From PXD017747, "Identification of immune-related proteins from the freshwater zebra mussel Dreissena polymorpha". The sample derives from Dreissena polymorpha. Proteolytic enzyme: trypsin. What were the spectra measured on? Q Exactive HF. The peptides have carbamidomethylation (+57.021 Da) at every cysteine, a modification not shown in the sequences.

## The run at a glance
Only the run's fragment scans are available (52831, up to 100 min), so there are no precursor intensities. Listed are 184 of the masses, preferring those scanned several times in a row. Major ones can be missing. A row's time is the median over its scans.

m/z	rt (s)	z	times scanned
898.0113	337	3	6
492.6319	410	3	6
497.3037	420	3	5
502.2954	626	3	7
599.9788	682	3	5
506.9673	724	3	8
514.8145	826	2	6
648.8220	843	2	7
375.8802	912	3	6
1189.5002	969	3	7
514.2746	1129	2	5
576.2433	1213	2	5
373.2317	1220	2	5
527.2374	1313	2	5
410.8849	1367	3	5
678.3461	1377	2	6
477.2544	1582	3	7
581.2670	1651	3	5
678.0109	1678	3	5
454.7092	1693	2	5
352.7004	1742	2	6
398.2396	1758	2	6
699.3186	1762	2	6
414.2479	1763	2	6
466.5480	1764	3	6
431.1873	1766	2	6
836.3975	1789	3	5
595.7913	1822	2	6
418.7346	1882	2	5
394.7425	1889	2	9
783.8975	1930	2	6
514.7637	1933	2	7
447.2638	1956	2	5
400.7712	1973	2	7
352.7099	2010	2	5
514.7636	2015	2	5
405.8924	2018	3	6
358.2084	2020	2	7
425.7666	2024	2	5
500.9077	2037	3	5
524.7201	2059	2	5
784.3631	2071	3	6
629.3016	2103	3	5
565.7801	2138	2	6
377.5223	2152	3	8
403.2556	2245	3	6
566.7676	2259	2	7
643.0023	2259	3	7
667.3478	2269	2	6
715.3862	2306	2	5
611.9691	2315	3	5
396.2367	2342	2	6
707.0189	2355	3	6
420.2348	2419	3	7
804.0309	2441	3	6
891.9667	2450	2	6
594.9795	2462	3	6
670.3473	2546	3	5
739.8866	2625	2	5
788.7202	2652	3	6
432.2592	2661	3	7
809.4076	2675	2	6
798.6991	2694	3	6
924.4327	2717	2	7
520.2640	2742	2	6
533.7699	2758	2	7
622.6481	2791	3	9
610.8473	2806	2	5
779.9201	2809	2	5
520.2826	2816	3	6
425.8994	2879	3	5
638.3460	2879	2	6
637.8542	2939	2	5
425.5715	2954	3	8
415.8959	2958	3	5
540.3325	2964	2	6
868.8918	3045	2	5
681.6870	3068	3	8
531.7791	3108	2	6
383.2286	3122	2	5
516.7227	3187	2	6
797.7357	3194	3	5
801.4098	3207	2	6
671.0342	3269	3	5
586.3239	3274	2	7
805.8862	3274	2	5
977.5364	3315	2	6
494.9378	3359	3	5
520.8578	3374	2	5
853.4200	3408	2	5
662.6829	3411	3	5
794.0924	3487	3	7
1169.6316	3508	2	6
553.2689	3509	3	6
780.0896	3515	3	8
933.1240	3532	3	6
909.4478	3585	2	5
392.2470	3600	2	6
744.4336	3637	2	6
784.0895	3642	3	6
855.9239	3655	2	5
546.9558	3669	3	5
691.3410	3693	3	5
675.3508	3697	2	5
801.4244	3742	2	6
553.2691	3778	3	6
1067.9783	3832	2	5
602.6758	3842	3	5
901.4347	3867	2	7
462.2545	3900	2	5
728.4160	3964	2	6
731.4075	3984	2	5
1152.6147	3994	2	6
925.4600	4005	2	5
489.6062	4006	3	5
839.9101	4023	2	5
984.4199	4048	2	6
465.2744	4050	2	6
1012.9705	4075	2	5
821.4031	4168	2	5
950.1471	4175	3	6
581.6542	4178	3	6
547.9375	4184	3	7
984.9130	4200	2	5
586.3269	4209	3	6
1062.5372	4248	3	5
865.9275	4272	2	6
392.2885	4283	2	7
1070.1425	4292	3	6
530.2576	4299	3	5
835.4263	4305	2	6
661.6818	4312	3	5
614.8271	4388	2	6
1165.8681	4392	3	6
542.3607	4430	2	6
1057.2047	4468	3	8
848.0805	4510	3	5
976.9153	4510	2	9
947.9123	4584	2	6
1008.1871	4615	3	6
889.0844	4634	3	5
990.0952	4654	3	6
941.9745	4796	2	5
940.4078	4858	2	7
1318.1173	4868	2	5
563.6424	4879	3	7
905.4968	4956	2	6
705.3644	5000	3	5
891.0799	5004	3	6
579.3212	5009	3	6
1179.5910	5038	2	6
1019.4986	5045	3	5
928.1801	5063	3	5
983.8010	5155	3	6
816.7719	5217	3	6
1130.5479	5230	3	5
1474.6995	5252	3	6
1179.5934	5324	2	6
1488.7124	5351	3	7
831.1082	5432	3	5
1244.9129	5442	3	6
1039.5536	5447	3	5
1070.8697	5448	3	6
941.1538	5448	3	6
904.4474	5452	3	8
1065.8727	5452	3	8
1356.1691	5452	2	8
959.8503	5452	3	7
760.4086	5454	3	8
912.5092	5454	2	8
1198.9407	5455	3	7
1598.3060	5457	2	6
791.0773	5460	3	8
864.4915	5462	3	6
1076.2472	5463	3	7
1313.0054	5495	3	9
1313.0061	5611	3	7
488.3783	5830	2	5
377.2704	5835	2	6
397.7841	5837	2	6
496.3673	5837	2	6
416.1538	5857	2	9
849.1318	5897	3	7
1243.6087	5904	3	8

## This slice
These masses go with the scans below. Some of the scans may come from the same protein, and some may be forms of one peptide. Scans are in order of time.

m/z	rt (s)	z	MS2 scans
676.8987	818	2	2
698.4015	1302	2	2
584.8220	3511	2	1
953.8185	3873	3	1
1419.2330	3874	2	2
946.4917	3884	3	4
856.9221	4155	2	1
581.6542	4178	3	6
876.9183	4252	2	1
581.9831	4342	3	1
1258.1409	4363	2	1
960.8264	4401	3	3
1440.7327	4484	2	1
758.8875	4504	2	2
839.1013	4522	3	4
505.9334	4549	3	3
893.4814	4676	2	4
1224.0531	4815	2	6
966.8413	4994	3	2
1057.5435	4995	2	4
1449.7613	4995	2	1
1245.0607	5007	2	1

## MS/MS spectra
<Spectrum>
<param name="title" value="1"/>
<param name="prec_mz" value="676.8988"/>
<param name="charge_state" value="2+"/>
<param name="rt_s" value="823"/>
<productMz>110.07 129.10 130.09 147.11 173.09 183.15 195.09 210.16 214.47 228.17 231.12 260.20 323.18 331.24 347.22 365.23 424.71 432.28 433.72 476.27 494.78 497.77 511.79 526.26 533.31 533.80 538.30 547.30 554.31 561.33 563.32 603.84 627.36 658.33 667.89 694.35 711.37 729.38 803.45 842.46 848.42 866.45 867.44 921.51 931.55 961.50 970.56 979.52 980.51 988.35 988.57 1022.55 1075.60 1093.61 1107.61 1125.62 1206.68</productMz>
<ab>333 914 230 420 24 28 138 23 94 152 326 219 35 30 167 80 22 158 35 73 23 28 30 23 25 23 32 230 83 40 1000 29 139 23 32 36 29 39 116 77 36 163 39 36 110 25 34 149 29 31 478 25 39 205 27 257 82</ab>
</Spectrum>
Interpreted peaks: 147.11 = y(1)+ +K, 260.20 = y(2)+ +I, 331.24 = y(3)+ +A, 432.28 = y(4)+ +T, 561.33 = y(5)+ +E, 803.45 = y(7)+ +EI, 931.55 = y(8)+ +K, 988.57 = y(9)+ +G, 494.78 = y(9)++, 1125.62 = y(10)+ +H, 563.32 = y(10)++, 627.36 = y(11)++ +K, 228.17 = b(2)+ +VK, 365.23 = b(3)+ +H, 921.51 = b(8)+, 1022.55 = b(9)+ +T, 511.79 = b(9)++, 1093.61 = b(10)+ +A, 547.30 = b(10)++, 1206.68 = b(11)+ +I, 603.84 = b(11)++, 129.10 = y(1)-H2O+, 130.09 = y(1)-NH3+, 970.56 = y(9)-H2O+, 1107.61 = y(10)-H2O+, 554.31 = y(10)-H2O++, 210.16 = b(2)-H2O+, 347.22 = b(3)-H2O+, 533.31 = b(5)-NH3+, 1075.60 = b(10)-H2O+, 538.30 = b(10)-H2O++, 667.89 = parent-H2O++, 173.09 = int(TA), 195.09 = int(HG), 323.18 = int(KHG), 110.07 = immonium H
Peptide candidates:
- VKHGKEIETAIK - very strong

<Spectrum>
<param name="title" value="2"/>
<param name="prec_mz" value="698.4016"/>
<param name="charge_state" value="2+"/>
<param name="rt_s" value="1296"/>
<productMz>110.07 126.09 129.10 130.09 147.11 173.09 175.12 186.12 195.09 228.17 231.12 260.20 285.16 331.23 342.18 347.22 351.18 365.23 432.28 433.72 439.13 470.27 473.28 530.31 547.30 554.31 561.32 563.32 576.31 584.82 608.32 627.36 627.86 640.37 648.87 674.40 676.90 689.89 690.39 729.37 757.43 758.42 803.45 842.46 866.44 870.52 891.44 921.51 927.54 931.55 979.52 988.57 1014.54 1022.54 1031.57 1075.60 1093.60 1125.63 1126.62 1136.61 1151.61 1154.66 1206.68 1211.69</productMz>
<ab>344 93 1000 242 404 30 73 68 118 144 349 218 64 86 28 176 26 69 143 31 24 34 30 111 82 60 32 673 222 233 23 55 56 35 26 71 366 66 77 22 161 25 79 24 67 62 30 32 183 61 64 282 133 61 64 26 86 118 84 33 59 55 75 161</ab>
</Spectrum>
Interpreted peaks: 147.11 = y(1)+ +K, 260.20 = y(2)+ +I, 331.23 = y(3)+ +A, 432.28 = y(4)+ +T, 561.32 = y(5)+ +E, 674.40 = y(6)+ +I, 803.45 = y(7)+ +E, 1031.57 = y(9)+ +GK(+43.01), 584.82 = y(10)++ +H, 648.87 = y(11)++ +K, 228.17 = b(2)+ +VK, 365.23 = b(3)+ +H, 1136.61 = b(10)+, 129.10 = y(1)-H2O+, 130.09 = y(1)-NH3+, 1014.54 = y(9)-NH3+, 1151.61 = y(10)-NH3+, 576.31 = y(10)-NH3++, 347.22 = b(3)-H2O+, 689.89 = parent-NH3++, 110.07 = immonium H, 690.39 = parent-NH3++ iso1
Peptide candidates:
- VKHGK(+43.01)EIETAIK - very weak
- VK(+43.01)HGKEIETAIK - very weak
- (+43.01)-VKHGKEIETAIK - very weak
These differ only in where the modification sits.

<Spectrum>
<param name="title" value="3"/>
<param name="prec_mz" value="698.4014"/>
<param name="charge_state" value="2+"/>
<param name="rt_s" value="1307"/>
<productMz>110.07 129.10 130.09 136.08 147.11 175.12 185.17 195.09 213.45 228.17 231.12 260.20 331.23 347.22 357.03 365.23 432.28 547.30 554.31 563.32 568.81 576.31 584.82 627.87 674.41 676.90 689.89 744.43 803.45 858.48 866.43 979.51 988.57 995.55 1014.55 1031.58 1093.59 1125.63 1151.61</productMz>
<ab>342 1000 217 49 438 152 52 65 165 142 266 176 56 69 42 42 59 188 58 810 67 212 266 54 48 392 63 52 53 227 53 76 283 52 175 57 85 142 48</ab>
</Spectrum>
Interpreted peaks: 147.11 = y(1)+ +K, 260.20 = y(2)+ +I, 331.23 = y(3)+ +A, 432.28 = y(4)+ +T, 674.41 = y(6)+ +IE, 803.45 = y(7)+ +E, 1031.58 = y(9)+ +GK(+43.01), 584.82 = y(10)++ +H, 228.17 = b(2)+ +VK, 365.23 = b(3)+ +H, 568.81 = b(10)++, 129.10 = y(1)-H2O+, 130.09 = y(1)-NH3+, 1014.55 = y(9)-NH3+, 1151.61 = y(10)-NH3+, 576.31 = y(10)-NH3++, 347.22 = b(3)-H2O+, 689.89 = parent-NH3++, 110.07 = immonium H
Peptide candidates:
- VKHGK(+43.01)EIETAIK - weak
- VK(+43.01)HGKEIETAIK - very weak
- (+43.01)-VKHGKEIETAIK - very weak
These differ only in where the modification sits.

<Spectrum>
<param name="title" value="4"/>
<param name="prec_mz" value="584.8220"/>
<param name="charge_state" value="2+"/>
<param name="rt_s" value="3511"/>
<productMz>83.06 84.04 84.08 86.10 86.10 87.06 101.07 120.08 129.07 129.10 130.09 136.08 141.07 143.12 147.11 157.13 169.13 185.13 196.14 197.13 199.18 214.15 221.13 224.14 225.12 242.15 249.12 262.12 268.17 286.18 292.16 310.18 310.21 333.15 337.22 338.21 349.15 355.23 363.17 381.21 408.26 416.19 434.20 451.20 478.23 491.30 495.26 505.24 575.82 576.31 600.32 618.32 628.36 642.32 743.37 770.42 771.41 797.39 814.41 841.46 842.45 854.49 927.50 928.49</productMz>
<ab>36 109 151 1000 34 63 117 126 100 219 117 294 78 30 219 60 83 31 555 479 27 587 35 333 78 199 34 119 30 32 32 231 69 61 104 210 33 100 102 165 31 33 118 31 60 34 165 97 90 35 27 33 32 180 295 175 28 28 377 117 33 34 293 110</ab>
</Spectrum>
Interpreted peaks: 147.11 = y(1)+ +K, 310.18 = y(2)+ +Y, 381.21 = y(3)+ +A, 495.26 = y(4)+ +N, 642.32 = y(5)+ +F, 743.37 = y(6)+ +T, 814.41 = y(7)+ +A, 927.50 = y(8)+ +L, 242.15 = b(2)+ +QL, 355.23 = b(3)+ +L, 129.10 = y(1)-H2O+, 130.09 = y(1)-NH3+, 292.16 = y(2)-H2O+, 478.23 = y(4)-NH3+, 797.39 = y(7)-NH3+, 224.14 = b(2)-H2O+, 225.12 = b(2)-NH3+, 337.22 = b(3)-H2O+, 338.21 = b(3)-NH3+, 408.26 = b(4)-H2O+, 770.42 = b(7)-H2O+, 771.41 = b(7)-NH3+, 841.46 = b(8)-H2O+, 101.07 = a(1)+, 214.15 = a(2)+, 575.82 = parent-H2O++, 576.31 = parent-NH3++, 157.13 = int(LA-CO), 185.13 = int(LA), 221.13 = int(TF-CO), 249.12 = int(TF), 262.12 = int(FN), 268.17 = int(LAT-H2O), 286.18 = int(LAT), 333.15 = int(FNA), 349.15 = int(NAY), 363.17 = int(TFN), 434.20 = int(ATFN), 84.04 = immonium Q-NH3, 84.08 = immonium K-NH3, 86.10 = immonium L/I, 87.06 = immonium N, 120.08 = immonium F, 136.08 = immonium Y
Peptide candidates:
- QLLATFNAYK - very strong

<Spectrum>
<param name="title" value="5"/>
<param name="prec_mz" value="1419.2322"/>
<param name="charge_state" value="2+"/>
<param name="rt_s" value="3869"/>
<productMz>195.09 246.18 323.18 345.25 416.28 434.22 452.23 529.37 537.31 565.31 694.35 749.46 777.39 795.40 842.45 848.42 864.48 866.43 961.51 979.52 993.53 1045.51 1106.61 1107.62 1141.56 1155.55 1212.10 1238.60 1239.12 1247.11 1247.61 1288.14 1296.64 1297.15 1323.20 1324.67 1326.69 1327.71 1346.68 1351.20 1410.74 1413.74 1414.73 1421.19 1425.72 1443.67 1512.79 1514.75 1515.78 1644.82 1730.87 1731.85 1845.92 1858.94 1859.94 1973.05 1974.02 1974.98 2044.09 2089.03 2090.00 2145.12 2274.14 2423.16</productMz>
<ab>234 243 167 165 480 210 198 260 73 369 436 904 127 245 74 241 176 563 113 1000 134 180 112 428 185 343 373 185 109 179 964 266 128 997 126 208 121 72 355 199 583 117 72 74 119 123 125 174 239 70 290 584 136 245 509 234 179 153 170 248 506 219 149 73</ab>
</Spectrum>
Interpreted peaks: 246.18 = y(2)+ +VK, 345.25 = y(3)+ +V, 416.28 = y(4)+ +A, 529.37 = y(5)+ +L, 749.46 = y(7)+ +GY, 864.48 = y(8)+ +D, 993.53 = y(9)+ +E, 1106.61 = y(10)+ +L, 1326.69 = y(12)+ +GY, 1413.74 = y(13)+ +S, 1730.87 = y(16)+ +SET, 1858.94 = y(17)+ +K, 195.09 = b(2)+ +HG, 323.18 = b(3)+ +K, 452.23 = b(4)+ +E, 565.31 = b(5)+ +I, 694.35 = b(6)+ +E, 795.40 = b(7)+ +T, 866.43 = b(8)+ +A, 979.52 = b(9)+ +I, 1107.62 = b(10)+ +K, 1731.85 = b(16)+, 2089.03 = b(19)+ +LED, 1247.11 = b(23)++, 1296.64 = b(24)++ +V, 434.22 = b(4)-H2O+, 777.39 = b(7)-H2O+, 848.42 = b(8)-H2O+, 961.51 = b(9)-H2O+, 1238.60 = b(23)-NH3++, 1288.14 = b(24)-NH3++, 537.31 = a(5)+, 1859.94 = y(17)+ iso1
Peptide candidates:
- HGKEIETAIKSETSGYLEDGYLAVVK - very strong

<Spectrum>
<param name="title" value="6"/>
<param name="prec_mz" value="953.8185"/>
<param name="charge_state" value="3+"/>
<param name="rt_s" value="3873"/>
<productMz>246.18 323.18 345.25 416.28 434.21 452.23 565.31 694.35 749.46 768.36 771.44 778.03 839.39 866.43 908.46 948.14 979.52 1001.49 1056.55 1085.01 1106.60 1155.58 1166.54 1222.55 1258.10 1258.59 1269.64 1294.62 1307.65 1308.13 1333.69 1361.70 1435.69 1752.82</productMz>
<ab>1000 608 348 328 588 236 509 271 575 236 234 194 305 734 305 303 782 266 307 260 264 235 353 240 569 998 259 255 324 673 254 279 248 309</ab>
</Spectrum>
Compared with scan 5, the neutral mass is about 21.98 Da heavier. Recurring here: that scan's b(5)+, b(6)+, b(8)+, b(9)+, y(2)+, y(3)+, y(4)+ and y(7)+. Moved by the same mass, divided by the ion's charge: that scan's b(23)++ to 1258.10, b(24)++ to 1307.65, y(16)+ to 1752.82.
Interpreted peaks: 246.18 = y(2)+ +VK, 345.25 = y(3)+ +V, 416.28 = y(4)+ +A, 749.46 = y(7)+ +GYL, 1435.69 = y(13)+, 1752.82 = y(16)+ +SET, 1361.70 = y(25)++, 323.18 = b(3)+ +HGK, 452.23 = b(4)+ +E, 565.31 = b(5)+ +I, 694.35 = b(6)+ +E, 866.43 = b(8)+ +TA, 979.52 = b(9)+ +I, 1258.10 = b(23)++, 1307.65 = b(24)++ +V, 434.21 = b(4)-H2O+, 948.14 = parent-NH3+++
Peptide candidates:
- HGKEIETAIKSETSGYLEDGYLAVVK with a sodium ion in place of a proton (+21.982 Da); the site is not settled - strong

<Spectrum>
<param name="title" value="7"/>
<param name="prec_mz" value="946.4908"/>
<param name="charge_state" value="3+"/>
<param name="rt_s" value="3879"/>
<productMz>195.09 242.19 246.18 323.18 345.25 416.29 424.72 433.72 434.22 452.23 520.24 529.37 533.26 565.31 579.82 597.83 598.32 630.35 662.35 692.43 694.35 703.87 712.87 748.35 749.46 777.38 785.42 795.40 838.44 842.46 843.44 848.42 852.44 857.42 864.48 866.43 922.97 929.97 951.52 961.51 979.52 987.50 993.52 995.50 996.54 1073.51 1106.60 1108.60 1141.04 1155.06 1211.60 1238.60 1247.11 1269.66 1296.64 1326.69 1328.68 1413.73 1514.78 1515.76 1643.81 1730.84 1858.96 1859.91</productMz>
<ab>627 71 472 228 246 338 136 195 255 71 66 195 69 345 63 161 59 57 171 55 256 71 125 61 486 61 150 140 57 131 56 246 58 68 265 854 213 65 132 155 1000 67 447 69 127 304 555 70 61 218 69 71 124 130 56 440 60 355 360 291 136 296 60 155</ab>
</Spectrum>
The same neutral mass as scan 5, at another charge and at about the same time. Shared peaks include that scan's y(7)+, y(8)+, y(9)+, y(10)+, y(12)+, y(13)+, y(16)+ and y(17)+.
Interpreted peaks: 246.18 = y(2)+ +VK, 345.25 = y(3)+ +V, 416.29 = y(4)+ +A, 529.37 = y(5)+ +L, 692.43 = y(6)+ +Y, 749.46 = y(7)+ +G, 864.48 = y(8)+ +D, 993.52 = y(9)+ +E, 1106.60 = y(10)+ +L, 1269.66 = y(11)+ +Y, 1326.69 = y(12)+ +G, 1413.73 = y(13)+ +S, 1514.78 = y(14)+ +T, 1643.81 = y(15)+ +E, 1730.84 = y(16)+ +S, 1858.96 = y(17)+ +K, 929.97 = y(17)++, 195.09 = b(2)+ +HG, 323.18 = b(3)+ +K, 452.23 = b(4)+ +E, 565.31 = b(5)+ +I, 694.35 = b(6)+ +E, 795.40 = b(7)+ +T, 866.43 = b(8)+ +A, 433.72 = b(8)++, 979.52 = b(9)+ +I, 597.83 = b(11)++ +KS, 662.35 = b(12)++ +E, 712.87 = b(13)++ +T, 922.97 = b(17)++, 987.50 = b(18)++ +E, 1073.51 = b(20)++ +DG, 1155.06 = b(21)++ +Y, 1211.60 = b(22)++ +L, 1247.11 = b(23)++ +A, 1296.64 = b(24)++ +V, 434.22 = b(4)-H2O+, 777.38 = b(7)-H2O+, 848.42 = b(8)-H2O+, 424.72 = b(8)-H2O++, 961.51 = b(9)-H2O+, 703.87 = b(13)-H2O++, 857.42 = b(16)-H2O++, 1238.60 = b(23)-NH3++, 838.44 = a(8)+, 951.52 = a(9)+, 242.19 = int(IK)
Peptide candidates:
- HGKEIETAIKSETSGYLEDGYLAVVK - very strong

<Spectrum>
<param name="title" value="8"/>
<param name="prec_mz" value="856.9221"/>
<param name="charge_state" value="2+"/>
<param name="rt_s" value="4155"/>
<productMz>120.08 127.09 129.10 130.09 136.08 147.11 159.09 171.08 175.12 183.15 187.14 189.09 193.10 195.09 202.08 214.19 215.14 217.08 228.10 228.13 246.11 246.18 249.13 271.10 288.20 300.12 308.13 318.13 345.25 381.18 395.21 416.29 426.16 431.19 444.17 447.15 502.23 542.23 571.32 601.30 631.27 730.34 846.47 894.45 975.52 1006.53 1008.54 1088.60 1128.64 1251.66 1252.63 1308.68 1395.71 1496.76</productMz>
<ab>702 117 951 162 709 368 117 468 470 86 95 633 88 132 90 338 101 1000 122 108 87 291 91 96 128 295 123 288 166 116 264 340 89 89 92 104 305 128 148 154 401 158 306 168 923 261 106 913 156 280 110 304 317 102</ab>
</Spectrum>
Compared with scan 5, the neutral mass is about 1124.62 Da lighter. Shared peaks include scan 5's y(2)+, y(3)+ and y(4)+.
Interpreted peaks: 147.11 = y(1)+ +K, 246.18 = y(2)+ +V, 345.25 = y(3)+ +V, 416.29 = y(4)+ +A, 846.47 = y(8)+, 975.52 = y(9)+ +E, 1088.60 = y(10)+ +L, 1251.66 = y(11)+ +Y, 1308.68 = y(12)+ +G, 1395.71 = y(13)+ +S, 1496.76 = y(14)+ +T, 217.08 = b(2)+ +SE, 318.13 = b(3)+ +T, 129.10 = y(1)-H2O+, 130.09 = y(1)-NH3+, 300.12 = b(3)-H2O+, 189.09 = a(2)+, 228.10 = int(TSG-H2O), 246.11 = int(TSG), 308.13 = int(SGY), 431.19 = int(D(-18.01)GYL), 447.15 = int(ED(-18.01)GY), 136.08 = immonium Y
Peptide candidates:
- SETSGYLED(-18.01)GYLAVVK - moderate

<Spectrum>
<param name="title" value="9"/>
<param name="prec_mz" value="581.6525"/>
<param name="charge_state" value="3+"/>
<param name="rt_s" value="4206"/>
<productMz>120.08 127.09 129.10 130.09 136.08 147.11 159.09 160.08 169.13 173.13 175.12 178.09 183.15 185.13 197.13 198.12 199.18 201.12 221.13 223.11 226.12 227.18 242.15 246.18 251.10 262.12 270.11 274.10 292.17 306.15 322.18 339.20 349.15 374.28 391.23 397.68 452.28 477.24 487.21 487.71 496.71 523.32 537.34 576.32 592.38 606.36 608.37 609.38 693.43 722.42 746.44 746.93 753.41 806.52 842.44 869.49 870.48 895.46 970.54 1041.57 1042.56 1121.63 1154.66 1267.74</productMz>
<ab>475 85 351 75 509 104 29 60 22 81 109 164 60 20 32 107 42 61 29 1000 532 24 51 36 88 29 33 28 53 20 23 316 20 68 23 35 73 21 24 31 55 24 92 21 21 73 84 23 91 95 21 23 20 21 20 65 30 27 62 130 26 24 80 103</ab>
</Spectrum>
Interpreted peaks: 147.11 = y(1)+ +K, 246.18 = y(2)+ +V, 374.28 = y(3)+ +K, 537.34 = y(4)+ +Y, 608.37 = y(5)+ +A, 722.42 = y(6)+ +N, 869.49 = y(7)+ +F, 970.54 = y(8)+ +T, 1041.57 = y(9)+ +A, 1154.66 = y(10)+ +L, 1267.74 = y(11)+ +L, 746.93 = y(13)++ +PQ, 251.10 = b(2)+ +SY, 129.10 = y(1)-H2O+, 130.09 = y(1)-NH3+, 223.11 = a(2)+, 185.13 = int(LA), 198.12 = int(PQ-CO), 226.12 = int(PQ), 227.18 = int(LL), 242.15 = int(QL), 262.12 = int(FN), 292.17 = int(YK), 339.20 = int(PQL), 349.15 = int(NAY), 391.23 = int(YKV), 452.28 = int(PQLL), 477.24 = int(NAYK), 523.32 = int(PQLLA), 120.08 = immonium F, 136.08 = immonium Y
Peptide candidates:
- SYPQLLATFNAYKVK - very strong

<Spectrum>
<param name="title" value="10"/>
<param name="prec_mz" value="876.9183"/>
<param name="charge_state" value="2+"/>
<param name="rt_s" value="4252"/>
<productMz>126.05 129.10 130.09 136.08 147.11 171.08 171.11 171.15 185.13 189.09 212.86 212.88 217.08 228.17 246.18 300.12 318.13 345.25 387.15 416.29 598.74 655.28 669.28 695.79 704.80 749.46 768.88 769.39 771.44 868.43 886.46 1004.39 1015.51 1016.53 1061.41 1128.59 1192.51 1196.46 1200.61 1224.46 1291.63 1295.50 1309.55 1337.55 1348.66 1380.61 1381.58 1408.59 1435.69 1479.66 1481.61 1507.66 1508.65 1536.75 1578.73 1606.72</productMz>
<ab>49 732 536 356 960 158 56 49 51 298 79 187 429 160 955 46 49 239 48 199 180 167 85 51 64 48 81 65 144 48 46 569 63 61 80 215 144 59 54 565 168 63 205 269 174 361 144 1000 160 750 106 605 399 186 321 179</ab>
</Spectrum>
Against scan 6, this peptide measures about 1106.61 Da lighter. The peaks in common include scan 6's y(2)+, y(3)+, y(4)+, y(7)+ and y(13)+.
Interpreted peaks: 147.11 = y(1)+ +K, 246.18 = y(2)+ +V, 345.25 = y(3)+ +V, 416.29 = y(4)+ +A, 749.46 = y(7)+ +GYL, 886.46 = y(8)+ +D(+21.98), 1015.51 = y(9)+ +E, 1128.59 = y(10)+ +L, 1348.66 = y(12)+ +GY, 1435.69 = y(13)+ +S, 1536.75 = y(14)+ +T, 768.88 = y(14)++, 217.08 = b(2)+ +SE, 318.13 = b(3)+ +T, 1004.39 = b(9)+, 1061.41 = b(10)+ +G, 1224.46 = b(11)+ +Y, 1337.55 = b(12)+ +L, 1408.59 = b(13)+ +A, 1507.66 = b(14)+ +V, 1606.72 = b(15)+ +V, 129.10 = y(1)-H2O+, 130.09 = y(1)-NH3+, 228.17 = y(2)-H2O+, 300.12 = b(3)-H2O+, 387.15 = b(4)-H2O+, 189.09 = a(2)+, 1309.55 = a(12)+, 1479.66 = a(14)+, 1578.73 = a(15)+, 171.11 = int(AV), 185.13 = int(LA), 136.08 = immonium Y
Peptide candidates:
- SETSGYLEDGYLAVVK with a sodium ion in place of a proton (+21.982 Da) (unlocalised) - strong

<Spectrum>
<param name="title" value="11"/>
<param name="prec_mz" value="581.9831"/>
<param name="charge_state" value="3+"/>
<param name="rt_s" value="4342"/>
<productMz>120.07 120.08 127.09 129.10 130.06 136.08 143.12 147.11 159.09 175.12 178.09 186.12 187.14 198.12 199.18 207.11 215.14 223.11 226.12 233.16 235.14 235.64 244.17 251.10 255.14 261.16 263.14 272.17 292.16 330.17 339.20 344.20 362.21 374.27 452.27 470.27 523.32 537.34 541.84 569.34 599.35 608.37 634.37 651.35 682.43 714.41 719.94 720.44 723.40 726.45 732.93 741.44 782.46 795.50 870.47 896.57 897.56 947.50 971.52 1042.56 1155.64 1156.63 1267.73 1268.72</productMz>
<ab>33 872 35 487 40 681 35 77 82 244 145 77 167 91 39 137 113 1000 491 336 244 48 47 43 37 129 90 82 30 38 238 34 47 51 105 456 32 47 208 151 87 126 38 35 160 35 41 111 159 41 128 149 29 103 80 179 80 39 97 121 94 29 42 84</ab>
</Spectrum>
Relative to scan 9, the neutral mass is about 0.99 Da heavier. Recurring here: scan 9's b(2)+, y(1)+, y(3)+, y(4)+ and y(5)+. Shifted by that mass: scan 9's y(6)+ to 723.40, y(7)+ to 870.47, y(8)+ to 971.52, y(9)+ to 1042.56, y(10)+ to 1155.64.
Interpreted peaks: 147.11 = y(1)+ +K, 374.27 = y(3)+ +KV, 537.34 = y(4)+ +Y, 608.37 = y(5)+ +A, 723.40 = y(6)+ +N(+0.98), 362.21 = y(6)++, 870.47 = y(7)+ +F, 971.52 = y(8)+ +T, 1042.56 = y(9)+ +A, 1155.64 = y(10)+ +L, 1268.72 = y(11)+ +L, 251.10 = b(2)+ +SY, 129.10 = y(1)-H2O+, 223.11 = a(2)+, 339.20 = int(PQL), 523.32 = int(PQLLA), 120.08 = immonium F, 136.08 = immonium Y
Peptide candidates:
- SYPQLLATFN(+0.98)AYKVK - very strong

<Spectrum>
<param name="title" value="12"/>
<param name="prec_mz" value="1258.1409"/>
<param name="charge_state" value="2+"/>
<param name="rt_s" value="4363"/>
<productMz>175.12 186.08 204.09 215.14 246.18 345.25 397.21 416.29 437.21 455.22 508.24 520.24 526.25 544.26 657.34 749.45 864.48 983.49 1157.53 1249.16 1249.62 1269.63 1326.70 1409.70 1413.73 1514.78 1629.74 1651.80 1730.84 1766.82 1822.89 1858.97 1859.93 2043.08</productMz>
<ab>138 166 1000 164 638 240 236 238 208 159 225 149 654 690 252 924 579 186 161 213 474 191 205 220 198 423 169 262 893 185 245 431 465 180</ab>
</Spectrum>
Against scan 5, the neutral mass is about 322.18 Da lighter. Shared peaks include that scan's y(3)+, y(4)+, y(7)+, y(8)+, y(12)+, y(13)+, y(16)+ and y(17)+. Moved by the same mass: that scan's b(8)+ to 544.26 (b(5)+ here), b(9)+ to 657.34 (b(6)+ here), b(19)+ to 1766.82 (b(16)+ here).
Interpreted peaks: 246.18 = y(2)+ +VK, 345.25 = y(3)+ +V, 416.29 = y(4)+ +A, 749.45 = y(7)+ +GYL, 864.48 = y(8)+ +D, 1326.70 = y(12)+, 1413.73 = y(13)+ +S, 1514.78 = y(14)+ +T, 1730.84 = y(16)+ +SE, 1858.97 = y(17)+ +K, 2043.08 = y(19)+ +AI, 544.26 = b(5)+, 657.34 = b(6)+ +I, 1409.70 = b(13)+, 1651.80 = b(15)+ +LE, 1766.82 = b(16)+ +D, 455.22 = b(4)-H2O+, 526.25 = b(5)-H2O+, 983.49 = b(9)-H2O+, 215.14 = a(2)+, 1249.16 = parent-H2O++, 1249.62 = parent-NH3++
Peptide candidates:
- EIETAIKSETSGYLEDGYLAVVK - very strong

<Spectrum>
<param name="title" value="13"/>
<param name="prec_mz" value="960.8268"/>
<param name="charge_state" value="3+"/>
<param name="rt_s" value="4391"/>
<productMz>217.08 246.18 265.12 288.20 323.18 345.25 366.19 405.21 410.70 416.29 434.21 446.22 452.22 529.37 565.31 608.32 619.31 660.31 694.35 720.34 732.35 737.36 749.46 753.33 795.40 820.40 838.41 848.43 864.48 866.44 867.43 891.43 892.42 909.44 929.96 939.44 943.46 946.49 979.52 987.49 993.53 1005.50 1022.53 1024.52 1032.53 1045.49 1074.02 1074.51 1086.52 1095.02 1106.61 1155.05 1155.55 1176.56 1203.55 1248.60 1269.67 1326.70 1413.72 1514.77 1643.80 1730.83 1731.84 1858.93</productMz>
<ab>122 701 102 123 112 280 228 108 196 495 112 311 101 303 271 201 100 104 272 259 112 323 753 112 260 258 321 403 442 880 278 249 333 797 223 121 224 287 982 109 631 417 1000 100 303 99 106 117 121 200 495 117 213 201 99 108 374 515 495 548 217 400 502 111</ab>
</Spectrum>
Against scan 7, the neutral mass is about 43.01 Da heavier. Recurring here: that scan's y(11)+, y(12)+, y(13)+, y(14)+, y(15)+, y(16)+, y(17)+ and y(17)++. Shifted by that mass: that scan's b(3)+ to 366.19, b(5)+ to 608.32, b(6)+ to 737.36, b(7)+ to 838.41, b(8)+ to 909.44.
Interpreted peaks: 246.18 = y(2)+ +VK, 345.25 = y(3)+ +V, 416.29 = y(4)+ +A, 529.37 = y(5)+ +L, 749.46 = y(7)+ +GY, 864.48 = y(8)+ +D, 993.53 = y(9)+ +E, 1106.61 = y(10)+ +L, 1269.67 = y(11)+ +Y, 1326.70 = y(12)+ +G, 1413.72 = y(13)+ +S, 1514.77 = y(14)+ +T, 1643.80 = y(15)+ +E, 1730.83 = y(16)+ +S, 1858.93 = y(17)+ +K, 929.96 = y(17)++, 366.19 = b(3)+ +HGK(+43.01), 608.32 = b(5)+ +EI, 737.36 = b(6)+ +E, 838.41 = b(7)+ +T, 909.44 = b(8)+ +A, 1022.53 = b(9)+ +I, 1095.02 = b(20)++, 1176.56 = b(21)++ +Y, 720.34 = b(6)-NH3+, 820.40 = b(7)-H2O+, 410.70 = b(7)-H2O++, 891.43 = b(8)-H2O+, 892.42 = b(8)-NH3+, 446.22 = b(8)-H2O++, 1005.50 = b(9)-NH3+, 1086.52 = b(20)-NH3++, 217.08 = int(SE), 405.21 = int(GYLA), 1731.84 = y(16)+ iso1
Peptide candidates:
- HGK(+43.01)EIETAIKSETSGYLEDGYLAVVK - moderate
- (+43.01)-HGKEIETAIKSETSGYLEDGYLAVVK - very weak
These differ only in where the modification sits.

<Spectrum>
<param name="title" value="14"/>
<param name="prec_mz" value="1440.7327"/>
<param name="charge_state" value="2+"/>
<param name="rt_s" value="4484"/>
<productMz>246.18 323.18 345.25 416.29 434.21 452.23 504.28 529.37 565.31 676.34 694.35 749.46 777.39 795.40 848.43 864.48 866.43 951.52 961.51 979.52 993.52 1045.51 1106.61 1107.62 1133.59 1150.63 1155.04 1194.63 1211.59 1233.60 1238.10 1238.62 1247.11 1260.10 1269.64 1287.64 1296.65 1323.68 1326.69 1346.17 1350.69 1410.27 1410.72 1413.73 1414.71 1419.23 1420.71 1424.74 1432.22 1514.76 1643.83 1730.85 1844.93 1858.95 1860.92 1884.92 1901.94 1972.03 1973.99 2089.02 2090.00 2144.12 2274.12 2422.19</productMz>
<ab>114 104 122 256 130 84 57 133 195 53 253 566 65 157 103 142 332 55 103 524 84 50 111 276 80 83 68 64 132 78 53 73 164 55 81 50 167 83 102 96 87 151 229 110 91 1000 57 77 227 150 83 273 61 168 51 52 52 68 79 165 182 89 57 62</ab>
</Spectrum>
Compared with scan 7, this peptide measures about 43.00 Da heavier. Shared peaks include scan 7's y(8)+, y(9)+, y(10)+, y(12)+, y(13)+, y(14)+, y(15)+ and y(16)+. Shifted by that mass: scan 7's y(17)+ to 1901.94.
Interpreted peaks: 246.18 = y(2)+ +VK, 345.25 = y(3)+ +V, 416.29 = y(4)+ +A, 529.37 = y(5)+ +L, 749.46 = y(7)+ +GY, 864.48 = y(8)+ +D, 993.52 = y(9)+ +E, 1106.61 = y(10)+ +L, 1326.69 = y(12)+ +GY, 1413.73 = y(13)+ +S, 1514.76 = y(14)+ +T, 1643.83 = y(15)+ +E, 1730.85 = y(16)+ +S, 1901.94 = y(17)+ +K(+43.01), 323.18 = b(3)+ +HGK, 452.23 = b(4)+ +E, 565.31 = b(5)+ +I, 694.35 = b(6)+ +E, 795.40 = b(7)+ +T, 866.43 = b(8)+ +A, 979.52 = b(9)+ +I, 1150.63 = b(10)+ +K(+43.01), 1884.92 = y(17)-NH3+, 434.21 = b(4)-H2O+, 676.34 = b(6)-H2O+, 777.39 = b(7)-H2O+, 848.43 = b(8)-H2O+, 961.51 = b(9)-H2O+, 1133.59 = b(10)-NH3+, 1260.10 = b(23)-NH3++, 951.52 = a(9)+, 1432.22 = parent-NH3++
Peptide candidates:
- HGKEIETAIK(+43.01)SETSGYLEDGYLAVVK - strong

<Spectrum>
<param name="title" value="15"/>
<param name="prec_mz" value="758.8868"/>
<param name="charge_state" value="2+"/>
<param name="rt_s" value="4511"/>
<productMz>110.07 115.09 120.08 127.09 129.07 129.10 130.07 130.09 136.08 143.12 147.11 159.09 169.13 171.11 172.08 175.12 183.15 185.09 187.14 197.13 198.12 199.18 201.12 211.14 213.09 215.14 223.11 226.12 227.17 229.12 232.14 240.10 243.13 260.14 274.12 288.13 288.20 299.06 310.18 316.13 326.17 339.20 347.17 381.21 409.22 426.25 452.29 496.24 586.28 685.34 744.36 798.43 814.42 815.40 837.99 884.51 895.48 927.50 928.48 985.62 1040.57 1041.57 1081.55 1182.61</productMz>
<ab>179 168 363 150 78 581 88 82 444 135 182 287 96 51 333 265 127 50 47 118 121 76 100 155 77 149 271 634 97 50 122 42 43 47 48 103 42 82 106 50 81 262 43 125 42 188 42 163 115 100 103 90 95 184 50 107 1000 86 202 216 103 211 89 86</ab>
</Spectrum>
Compared with scan 11, this peptide measures about 227.17 Da lighter. The peaks in common include that scan's y(1)+. Moved by the same mass: scan 11's y(4)+ to 310.18 (y(2)+ here), y(5)+ to 381.21 (y(3)+ here), y(6)+ to 496.24 (y(4)+ here), y(8)+ to 744.36 (y(6)+ here), y(9)+ to 815.40 (y(7)+ here).
Interpreted peaks: 147.11 = y(1)+ +K, 310.18 = y(2)+ +Y, 381.21 = y(3)+ +A, 496.24 = y(4)+ +N(+0.98), 744.36 = y(6)+ +TF, 815.40 = y(7)+ +A, 928.48 = y(8)+ +L, 1041.57 = y(9)+ +L, 129.10 = y(1)-H2O+, 130.09 = y(1)-NH3+, 223.11 = a(2)+, 339.20 = int(PQL), 452.29 = int(PQLL), 120.08 = immonium F, 136.08 = immonium Y
Peptide candidates:
- SYPQLLATFN(+0.98)AYK - very strong

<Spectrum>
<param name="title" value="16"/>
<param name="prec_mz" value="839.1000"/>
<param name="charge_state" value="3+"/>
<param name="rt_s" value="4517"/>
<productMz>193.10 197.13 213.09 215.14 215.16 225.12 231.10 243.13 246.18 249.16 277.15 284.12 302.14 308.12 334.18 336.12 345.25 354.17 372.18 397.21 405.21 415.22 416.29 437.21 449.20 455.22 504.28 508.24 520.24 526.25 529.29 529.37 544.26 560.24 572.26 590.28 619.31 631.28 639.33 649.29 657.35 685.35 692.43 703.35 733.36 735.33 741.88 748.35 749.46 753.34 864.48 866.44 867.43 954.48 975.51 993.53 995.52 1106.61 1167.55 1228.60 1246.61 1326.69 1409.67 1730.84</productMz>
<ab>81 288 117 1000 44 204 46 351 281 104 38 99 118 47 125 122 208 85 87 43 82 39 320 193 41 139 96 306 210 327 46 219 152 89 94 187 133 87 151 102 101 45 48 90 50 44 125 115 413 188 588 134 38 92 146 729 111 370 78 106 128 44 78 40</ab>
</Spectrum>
The same neutral mass as scan 12, at another charge, but 3 min later. Shared peaks include that scan's b(13)+, y(2)+, y(3)+, y(4)+, y(7)+, y(8)+, y(12)+ and y(16)+.
Interpreted peaks: 246.18 = y(2)+ +VK, 345.25 = y(3)+ +V, 416.29 = y(4)+ +A, 529.37 = y(5)+ +L, 692.43 = y(6)+ +Y, 749.46 = y(7)+ +G, 864.48 = y(8)+ +D, 993.53 = y(9)+ +E, 1106.61 = y(10)+ +L, 1326.69 = y(12)+ +GY, 1730.84 = y(16)+, 243.13 = b(2)+ +EI, 372.18 = b(3)+ +E, 544.26 = b(5)+ +TA, 657.35 = b(6)+ +I, 1246.61 = b(12)+, 1409.67 = b(13)+ +Y, 975.51 = y(9)-H2O+, 225.12 = b(2)-H2O+, 354.17 = b(3)-H2O+, 455.22 = b(4)-H2O+, 526.25 = b(5)-H2O+, 639.33 = b(6)-H2O+, 1228.60 = b(12)-H2O+, 215.14 = a(2)+, 213.09 = int(ET-H2O), 231.10 = int(ET), 249.16 = int(YL-CO), 277.15 = int(YL), 284.12 = int(ETA-H2O), 302.14 = int(ETA), 308.12 = int(SGY), 334.18 = int(GYL), 336.12 = int(DGY), 405.21 = int(GYLA), 415.22 = int(IETA), 449.20 = int(DGYL)
Peptide candidates:
- EIETAIKSETSGYLEDGYLAVVK - very strong

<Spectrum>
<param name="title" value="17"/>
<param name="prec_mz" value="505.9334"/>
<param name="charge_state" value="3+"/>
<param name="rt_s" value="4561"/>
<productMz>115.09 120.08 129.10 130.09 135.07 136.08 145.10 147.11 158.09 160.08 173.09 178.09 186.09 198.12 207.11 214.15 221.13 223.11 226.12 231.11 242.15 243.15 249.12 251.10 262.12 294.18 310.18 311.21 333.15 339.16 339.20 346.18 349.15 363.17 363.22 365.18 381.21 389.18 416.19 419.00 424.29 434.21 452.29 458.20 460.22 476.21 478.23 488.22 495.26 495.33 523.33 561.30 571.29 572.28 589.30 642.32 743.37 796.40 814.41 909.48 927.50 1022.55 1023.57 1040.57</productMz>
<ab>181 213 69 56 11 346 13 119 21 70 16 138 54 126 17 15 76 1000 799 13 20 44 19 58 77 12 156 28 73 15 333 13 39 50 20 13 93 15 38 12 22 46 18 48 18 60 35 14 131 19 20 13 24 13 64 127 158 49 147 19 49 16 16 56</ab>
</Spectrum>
Relative to scan 15, the neutral mass is about 0.98 Da lighter. Recurring here: scan 15's y(1)+, y(2)+ and y(3)+. Shifted by that mass: that scan's y(4)+ to 495.26, y(6)+ to 743.37, y(7)+ to 814.41, y(8)+ to 927.50, y(9)+ to 1040.57.
Interpreted peaks: 147.11 = y(1)+ +K, 310.18 = y(2)+ +Y, 381.21 = y(3)+ +A, 495.26 = y(4)+ +N, 642.32 = y(5)+ +F, 743.37 = y(6)+ +T, 814.41 = y(7)+ +A, 927.50 = y(8)+ +L, 1040.57 = y(9)+ +L, 251.10 = b(2)+ +SY, 476.21 = b(4)+ +PQ, 589.30 = b(5)+ +L, 129.10 = y(1)-H2O+, 130.09 = y(1)-NH3+, 478.23 = y(4)-NH3+, 796.40 = y(7)-H2O+, 909.48 = y(8)-H2O+, 458.20 = b(4)-H2O+, 571.29 = b(5)-H2O+, 223.11 = a(2)+, 561.30 = a(5)+, 145.10 = int(AT-CO), 158.09 = int(NA-CO), 173.09 = int(AT), 186.09 = int(NA), 198.12 = int(PQ-CO), 214.15 = int(QL-CO), 221.13 = int(TF-CO), 226.12 = int(PQ), 231.11 = int(TF-H2O), 242.15 = int(QL), 249.12 = int(TF), 262.12 = int(FN), 333.15 = int(FNA), 339.20 = int(PQL), 349.15 = int(NAY), 363.17 = int(TFN), 389.18 = int(YPQ), 434.21 = int(ATFN), 452.29 = int(PQLL), 523.33 = int(PQLLA), 120.08 = immonium F, 136.08 = immonium Y
Peptide candidates:
- SYPQLLATFNAYK - very strong

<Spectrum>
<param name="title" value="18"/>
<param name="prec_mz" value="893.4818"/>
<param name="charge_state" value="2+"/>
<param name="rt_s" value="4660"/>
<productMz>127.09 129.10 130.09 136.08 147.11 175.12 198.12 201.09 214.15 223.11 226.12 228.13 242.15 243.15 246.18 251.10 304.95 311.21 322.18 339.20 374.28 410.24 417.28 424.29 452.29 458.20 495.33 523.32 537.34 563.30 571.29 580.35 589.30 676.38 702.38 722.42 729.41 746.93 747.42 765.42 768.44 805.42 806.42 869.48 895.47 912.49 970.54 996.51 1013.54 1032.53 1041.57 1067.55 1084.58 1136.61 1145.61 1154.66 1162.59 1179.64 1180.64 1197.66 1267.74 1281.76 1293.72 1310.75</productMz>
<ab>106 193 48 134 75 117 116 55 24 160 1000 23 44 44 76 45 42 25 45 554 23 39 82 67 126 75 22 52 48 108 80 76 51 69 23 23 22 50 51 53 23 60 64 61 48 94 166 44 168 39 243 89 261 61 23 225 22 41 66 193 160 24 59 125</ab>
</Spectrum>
Relative to scan 9, the neutral mass is about 43.01 Da heavier. Recurring here: that scan's b(2)+, y(1)+ and y(2)+. Moved by the same mass: that scan's y(3)+ to 417.28, y(4)+ to 580.35, y(6)+ to 765.42, y(7)+ to 912.49, y(8)+ to 1013.54.
Interpreted peaks: 147.11 = y(1)+ +K, 246.18 = y(2)+ +V, 417.28 = y(3)+ +K(+43.01), 580.35 = y(4)+ +Y, 765.42 = y(6)+ +NA, 912.49 = y(7)+ +F, 1013.54 = y(8)+ +T, 1084.58 = y(9)+ +A, 1197.66 = y(10)+ +L, 1310.75 = y(11)+ +L, 768.44 = y(13)++ +PQ, 251.10 = b(2)+ +SY, 589.30 = b(5)+ +PQL, 702.38 = b(6)+ +L, 129.10 = y(1)-H2O+, 130.09 = y(1)-NH3+, 895.47 = y(7)-NH3+, 996.51 = y(8)-NH3+, 1067.55 = y(9)-NH3+, 1180.64 = y(10)-NH3+, 1293.72 = y(11)-NH3+, 458.20 = b(4)-H2O+, 571.29 = b(5)-H2O+, 223.11 = a(2)+, 339.20 = int(PQL), 452.29 = int(PQLL), 523.32 = int(PQLLA), 136.08 = immonium Y
Peptide candidates:
- SYPQLLATFNAYK(+43.01)VK - strong

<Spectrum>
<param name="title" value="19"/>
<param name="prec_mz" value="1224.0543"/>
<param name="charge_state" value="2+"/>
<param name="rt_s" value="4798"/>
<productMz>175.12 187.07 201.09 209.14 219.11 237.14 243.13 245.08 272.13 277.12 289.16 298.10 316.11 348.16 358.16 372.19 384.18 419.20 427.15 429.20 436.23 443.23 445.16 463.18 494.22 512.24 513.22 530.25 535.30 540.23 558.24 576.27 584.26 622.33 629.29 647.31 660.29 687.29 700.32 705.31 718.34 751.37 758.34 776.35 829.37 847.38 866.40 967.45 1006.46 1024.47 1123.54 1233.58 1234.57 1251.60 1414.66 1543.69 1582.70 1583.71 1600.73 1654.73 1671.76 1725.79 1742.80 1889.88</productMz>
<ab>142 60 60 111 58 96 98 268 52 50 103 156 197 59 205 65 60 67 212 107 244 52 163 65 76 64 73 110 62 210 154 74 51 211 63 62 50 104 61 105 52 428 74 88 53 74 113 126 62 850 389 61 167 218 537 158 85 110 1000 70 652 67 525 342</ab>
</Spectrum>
Interpreted peaks: 175.12 = y(1)+ +R, 289.16 = y(2)+ +N, 436.23 = y(3)+ +F, 535.30 = y(4)+ +V, 622.33 = y(5)+ +S, 751.37 = y(6)+ +E, 866.40 = y(7)+ +D, 967.45 = y(8)+ +T, 1024.47 = y(9)+ +G, 1123.54 = y(10)+ +V, 1251.60 = y(11)+ +Q, 1414.66 = y(12)+ +Y, 1543.69 = y(13)+ +E, 1600.73 = y(14)+ +G, 1671.76 = y(15)+ +A, 1742.80 = y(16)+ +A, 1889.88 = y(17)+ +F, 201.09 = b(2)+ +EA, 316.11 = b(3)+ +D, 445.16 = b(4)+ +E, 558.24 = b(5)+ +L, 705.31 = b(6)+ +F, 776.35 = b(7)+ +A, 847.38 = b(8)+ +A, 1006.46 = y(9)-H2O+, 1233.58 = y(11)-H2O+, 1234.57 = y(11)-NH3+, 1582.70 = y(14)-H2O+, 1583.71 = y(14)-NH3+, 1654.73 = y(15)-NH3+, 298.10 = b(3)-H2O+, 427.15 = b(4)-H2O+, 540.23 = b(5)-H2O+, 758.34 = b(7)-H2O+, 829.37 = b(8)-H2O+, 530.25 = a(5)+, 187.07 = int(AD), 219.11 = int(FA), 243.13 = int(EL), 245.08 = int(DE), 358.16 = int(DEL), 429.20 = int(ADEL)
Peptide candidates:
- EADELFAAGEYQVGTDESVFNR - very strong

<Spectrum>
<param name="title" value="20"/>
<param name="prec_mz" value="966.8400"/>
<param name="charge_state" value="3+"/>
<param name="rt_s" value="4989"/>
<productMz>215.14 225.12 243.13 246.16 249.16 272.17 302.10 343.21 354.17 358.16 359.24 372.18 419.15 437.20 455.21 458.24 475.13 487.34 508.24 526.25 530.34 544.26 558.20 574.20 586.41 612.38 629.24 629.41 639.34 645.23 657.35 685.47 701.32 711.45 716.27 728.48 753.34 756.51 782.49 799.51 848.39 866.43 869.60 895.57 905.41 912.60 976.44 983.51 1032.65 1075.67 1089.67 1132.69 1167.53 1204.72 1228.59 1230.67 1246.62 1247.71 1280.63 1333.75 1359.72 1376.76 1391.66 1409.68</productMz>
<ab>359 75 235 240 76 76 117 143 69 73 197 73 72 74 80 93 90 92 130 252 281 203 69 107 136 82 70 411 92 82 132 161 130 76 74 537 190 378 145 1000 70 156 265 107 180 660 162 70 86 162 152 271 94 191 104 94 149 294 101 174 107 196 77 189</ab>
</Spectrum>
Compared with scan 16, this peptide measures about 383.22 Da heavier. Shared peaks include that scan's b(2)+, b(3)+, b(5)+, b(6)+, b(12)+ and b(13)+. Moved by the same mass: that scan's y(2)+ to 629.41 (y(5)+ here), y(3)+ to 728.48 (y(6)+ here), y(4)+ to 799.51 (y(7)+ here), y(5)+ to 912.60 (y(8)+ here), y(6)+ to 1075.67 (y(9)+ here).
Interpreted peaks: 246.16 = y(2)+ +AR, 359.24 = y(3)+ +L, 530.34 = y(4)+ +K(+43.01), 629.41 = y(5)+ +V, 728.48 = y(6)+ +V, 799.51 = y(7)+ +A, 912.60 = y(8)+ +L, 1075.67 = y(9)+ +Y, 1132.69 = y(10)+ +G, 1247.71 = y(11)+ +D, 1376.76 = y(12)+ +E, 243.13 = b(2)+ +EI, 372.18 = b(3)+ +E, 544.26 = b(5)+ +TA, 657.35 = b(6)+ +I, 1246.62 = b(12)+, 1409.68 = b(13)+ +Y, 612.38 = y(5)-NH3+, 711.45 = y(6)-NH3+, 782.49 = y(7)-NH3+, 895.57 = y(8)-NH3+, 1359.72 = y(12)-NH3+, 225.12 = b(2)-H2O+, 354.17 = b(3)-H2O+, 455.21 = b(4)-H2O+, 526.25 = b(5)-H2O+, 639.34 = b(6)-H2O+, 983.51 = b(9)-H2O+, 1228.59 = b(12)-H2O+, 1391.66 = b(13)-H2O+, 215.14 = a(2)+, 302.10 = int(EDG), 358.16 = int(LED)
Peptide candidates:
- EIETAIKSETSGYLEDGYLAVVK(+43.01)LAR - strong

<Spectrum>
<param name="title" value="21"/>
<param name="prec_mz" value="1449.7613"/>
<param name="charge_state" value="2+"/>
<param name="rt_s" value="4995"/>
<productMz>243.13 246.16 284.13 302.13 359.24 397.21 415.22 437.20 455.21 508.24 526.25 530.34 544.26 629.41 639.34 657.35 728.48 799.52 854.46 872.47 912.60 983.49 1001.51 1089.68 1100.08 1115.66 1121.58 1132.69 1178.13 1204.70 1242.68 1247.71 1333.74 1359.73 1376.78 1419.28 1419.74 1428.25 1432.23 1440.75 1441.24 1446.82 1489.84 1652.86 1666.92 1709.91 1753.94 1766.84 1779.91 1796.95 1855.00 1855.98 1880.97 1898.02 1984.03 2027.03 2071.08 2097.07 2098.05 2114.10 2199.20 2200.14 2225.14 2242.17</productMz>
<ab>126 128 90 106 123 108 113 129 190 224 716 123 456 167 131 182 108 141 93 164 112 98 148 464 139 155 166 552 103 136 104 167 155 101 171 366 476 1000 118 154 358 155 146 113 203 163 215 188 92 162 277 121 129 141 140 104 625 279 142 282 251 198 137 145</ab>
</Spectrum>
Same neutral mass as scan 20, at another charge and at about the same time. The peaks in common include scan 20's y(4)+, y(5)+, y(6)+, y(7)+, y(8)+, y(10)+, y(11)+ and y(12)+.
Interpreted peaks: 246.16 = y(2)+ +AR, 359.24 = y(3)+ +L, 530.34 = y(4)+ +K(+43.01), 629.41 = y(5)+ +V, 728.48 = y(6)+ +V, 799.52 = y(7)+ +A, 912.60 = y(8)+ +L, 1132.69 = y(10)+ +GY, 1247.71 = y(11)+ +D, 1376.78 = y(12)+ +E, 1489.84 = y(13)+ +L, 1709.91 = y(15)+ +GY, 1796.95 = y(16)+ +S, 1898.02 = y(17)+ +T, 2027.03 = y(18)+ +E, 2114.10 = y(19)+ +S, 2242.17 = y(20)+ +K, 1121.58 = y(20)++, 1178.13 = y(21)++ +I, 243.13 = b(2)+ +EI, 544.26 = b(5)+ +ETA, 657.35 = b(6)+ +I, 872.47 = b(8)+ +KS, 1001.51 = b(9)+ +E, 1766.84 = b(16)+, 1115.66 = y(10)-NH3+, 1359.73 = y(12)-NH3+, 1779.91 = y(16)-NH3+, 1880.97 = y(17)-NH3+, 2097.07 = y(19)-NH3+, 2225.14 = y(20)-NH3+, 455.21 = b(4)-H2O+, 526.25 = b(5)-H2O+, 639.34 = b(6)-H2O+, 854.46 = b(8)-H2O+, 983.49 = b(9)-H2O+, 1440.75 = parent-H2O++, 1441.24 = parent-NH3++, 284.13 = int(ETA-H2O), 302.13 = int(ETA), 415.22 = int(IETA)
Peptide candidates:
- EIETAIKSETSGYLEDGYLAVVK(+43.01)LAR - strong

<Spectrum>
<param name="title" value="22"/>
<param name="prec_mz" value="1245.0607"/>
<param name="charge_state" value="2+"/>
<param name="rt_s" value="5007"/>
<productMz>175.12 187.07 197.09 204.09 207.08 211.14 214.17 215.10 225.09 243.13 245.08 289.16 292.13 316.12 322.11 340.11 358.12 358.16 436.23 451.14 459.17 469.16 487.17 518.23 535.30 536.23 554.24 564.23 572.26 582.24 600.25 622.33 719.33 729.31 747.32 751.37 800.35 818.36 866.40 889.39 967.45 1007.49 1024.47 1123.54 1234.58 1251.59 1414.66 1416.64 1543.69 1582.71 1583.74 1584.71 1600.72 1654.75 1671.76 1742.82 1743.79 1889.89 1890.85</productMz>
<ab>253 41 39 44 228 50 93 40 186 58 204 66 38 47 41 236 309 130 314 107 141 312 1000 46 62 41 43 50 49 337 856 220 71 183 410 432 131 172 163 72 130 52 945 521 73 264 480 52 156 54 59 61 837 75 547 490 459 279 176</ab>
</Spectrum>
Relative to scan 19, the neutral mass is about 42.01 Da heavier. Recurring here: that scan's y(8)+, y(9)+, y(10)+, y(11)+, y(12)+, y(13)+, y(14)+ and y(15)+. Shifted by that mass: that scan's b(3)+ to 358.12, b(4)+ to 487.17, b(5)+ to 600.25, b(6)+ to 747.32, b(7)+ to 818.36.
Interpreted peaks: 175.12 = y(1)+ +R, 289.16 = y(2)+ +N, 436.23 = y(3)+ +F, 535.30 = y(4)+ +V, 622.33 = y(5)+ +S, 751.37 = y(6)+ +E, 866.40 = y(7)+ +D, 967.45 = y(8)+ +T, 1024.47 = y(9)+ +G, 1123.54 = y(10)+ +V, 1251.59 = y(11)+ +Q, 1414.66 = y(12)+ +Y, 1543.69 = y(13)+ +E, 1600.72 = y(14)+ +G, 1671.76 = y(15)+ +A, 358.12 = b(3)+ +(+42.01)-EAD, 487.17 = b(4)+ +E, 600.25 = b(5)+ +L, 747.32 = b(6)+ +F, 818.36 = b(7)+ +A, 889.39 = b(8)+ +A, 1234.58 = y(11)-NH3+, 1582.71 = y(14)-H2O+, 1654.75 = y(15)-NH3+, 225.09 = b(2)-H2O+, 340.11 = b(3)-H2O+, 469.16 = b(4)-H2O+, 582.24 = b(5)-H2O+, 729.31 = b(6)-H2O+, 800.35 = b(7)-H2O+, 215.10 = a(2)+, 459.17 = a(4)+, 572.26 = a(5)+, 719.33 = a(6)+, 187.07 = int(AD), 243.13 = int(EL), 245.08 = int(DE), 292.13 = int(YQ), 358.16 = int(DEL)
Peptide candidates:
- (+42.01)-EADELFAAGEYQVGTDESVFNR - moderate

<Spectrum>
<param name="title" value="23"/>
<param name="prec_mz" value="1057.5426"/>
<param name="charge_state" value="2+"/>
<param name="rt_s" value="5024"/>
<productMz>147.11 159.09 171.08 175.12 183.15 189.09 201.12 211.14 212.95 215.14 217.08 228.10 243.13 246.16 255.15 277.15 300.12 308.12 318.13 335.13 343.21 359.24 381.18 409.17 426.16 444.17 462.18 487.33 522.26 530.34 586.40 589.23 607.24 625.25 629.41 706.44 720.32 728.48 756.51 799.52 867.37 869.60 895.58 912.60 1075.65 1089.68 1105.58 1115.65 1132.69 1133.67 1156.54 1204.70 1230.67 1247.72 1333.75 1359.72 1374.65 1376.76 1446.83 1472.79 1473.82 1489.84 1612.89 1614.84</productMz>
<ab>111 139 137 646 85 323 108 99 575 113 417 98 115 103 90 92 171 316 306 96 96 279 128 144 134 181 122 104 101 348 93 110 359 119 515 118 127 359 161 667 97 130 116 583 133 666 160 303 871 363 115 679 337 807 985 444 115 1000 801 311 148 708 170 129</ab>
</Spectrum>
Against scan 20, the neutral mass is about 784.43 Da lighter. Shared peaks include scan 20's y(5)+, y(6)+, y(7)+, y(8)+, y(9)+, y(10)+, y(11)+ and y(12)+. Shifted by that mass: that scan's b(12)+ to 462.18 (b(5)+ here), b(13)+ to 625.25 (b(6)+ here).
Interpreted peaks: 175.12 = y(1)+ +R, 246.16 = y(2)+ +A, 359.24 = y(3)+ +L, 530.34 = y(4)+ +K(+43.01), 629.41 = y(5)+ +V, 728.48 = y(6)+ +V, 799.52 = y(7)+ +A, 912.60 = y(8)+ +L, 1075.65 = y(9)+ +Y, 1132.69 = y(10)+ +G, 1247.72 = y(11)+ +D, 1376.76 = y(12)+ +E, 1489.84 = y(13)+ +L, 217.08 = b(2)+ +SE, 318.13 = b(3)+ +T, 462.18 = b(5)+ +SG, 625.25 = b(6)+ +Y, 867.37 = b(8)+ +LE, 895.58 = y(8)-NH3+, 1115.65 = y(10)-NH3+, 1230.67 = y(11)-NH3+, 1359.72 = y(12)-NH3+, 1472.79 = y(13)-NH3+, 300.12 = b(3)-H2O+, 444.17 = b(5)-H2O+, 607.24 = b(6)-H2O+, 720.32 = b(7)-H2O+, 189.09 = a(2)+, 215.14 = int(LE-CO), 243.13 = int(LE), 277.15 = int(YL), 308.12 = int(SGY), 409.17 = int(TSGY)
Peptide candidates:
- SETSGYLEDGYLAVVK(+43.01)LAR - strong

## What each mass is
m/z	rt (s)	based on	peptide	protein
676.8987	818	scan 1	VKHGKEIETAIK	Annexin (A0A9D4R6A9)
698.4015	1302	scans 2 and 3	VKHGK(+43.01)EIETAIK (site uncertain)	Annexin (A0A9D4R6A9)
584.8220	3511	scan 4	QLLATFNAYK	Annexin (A0A9D4R6A9)
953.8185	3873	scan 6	HGKEIETAIKSETSGYLEDGYLAVVK and a sodium ion in place of a proton (+21.982 Da), position not fixed by the fragments	Annexin (A0A9D4R6A9)
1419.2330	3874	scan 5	HGKEIETAIKSETSGYLEDGYLAVVK	Annexin (A0A9D4R6A9)
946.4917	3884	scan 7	HGKEIETAIKSETSGYLEDGYLAVVK	Annexin (A0A9D4R6A9)
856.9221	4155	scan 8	SETSGYLED(-18.01)GYLAVVK (uncertain)	Annexin (A0A9D4R6A9), if the peptide is right
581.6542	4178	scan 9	SYPQLLATFNAYKVK	Annexin (A0A9D4R6A9)
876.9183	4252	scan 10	SETSGYLEDGYLAVVK plus a sodium ion in place of a proton (+21.982 Da), site not determined	Annexin (A0A9D4R6A9)
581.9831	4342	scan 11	SYPQLLATFN(+0.98)AYKVK	Annexin (A0A9D4R6A9)
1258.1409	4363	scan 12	EIETAIKSETSGYLEDGYLAVVK	Annexin (A0A9D4R6A9)
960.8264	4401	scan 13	HGK(+43.01)EIETAIKSETSGYLEDGYLAVVK (site uncertain)	Annexin (A0A9D4R6A9)
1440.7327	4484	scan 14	HGKEIETAIK(+43.01)SETSGYLEDGYLAVVK	Annexin (A0A9D4R6A9)
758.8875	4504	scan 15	SYPQLLATFN(+0.98)AYK	Annexin (A0A9D4R6A9)
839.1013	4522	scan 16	EIETAIKSETSGYLEDGYLAVVK	Annexin (A0A9D4R6A9)
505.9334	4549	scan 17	SYPQLLATFNAYK	Annexin (A0A9D4R6A9)
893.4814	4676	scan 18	SYPQLLATFNAYK(+43.01)VK	Annexin (A0A9D4R6A9)
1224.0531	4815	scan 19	EADELFAAGEYQVGTDESVFNR	Annexin (A0A9D4R6A9)
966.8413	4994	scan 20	EIETAIKSETSGYLEDGYLAVVK(+43.01)LAR	Annexin (A0A9D4R6A9)
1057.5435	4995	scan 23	SETSGYLEDGYLAVVK(+43.01)LAR	Annexin (A0A9D4R6A9)
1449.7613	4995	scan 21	EIETAIKSETSGYLEDGYLAVVK(+43.01)LAR	Annexin (A0A9D4R6A9)
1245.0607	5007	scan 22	(+42.01)-EADELFAAGEYQVGTDESVFNR (uncertain)	Annexin (A0A9D4R6A9), if the peptide is right

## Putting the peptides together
- Scans 1, 3, 4, 5, 6, 7, 9, 10, 11, 12, 13, 14, 15, 16, 17, 18, 19, 20, 21 and 23: 10 peptides of Annexin (DPMN_098065, A0A9D4R6A9). These scans cover residues 184-205 and 211-254 of its 328 residues. Scans 2, 8 and 22 may belong here too.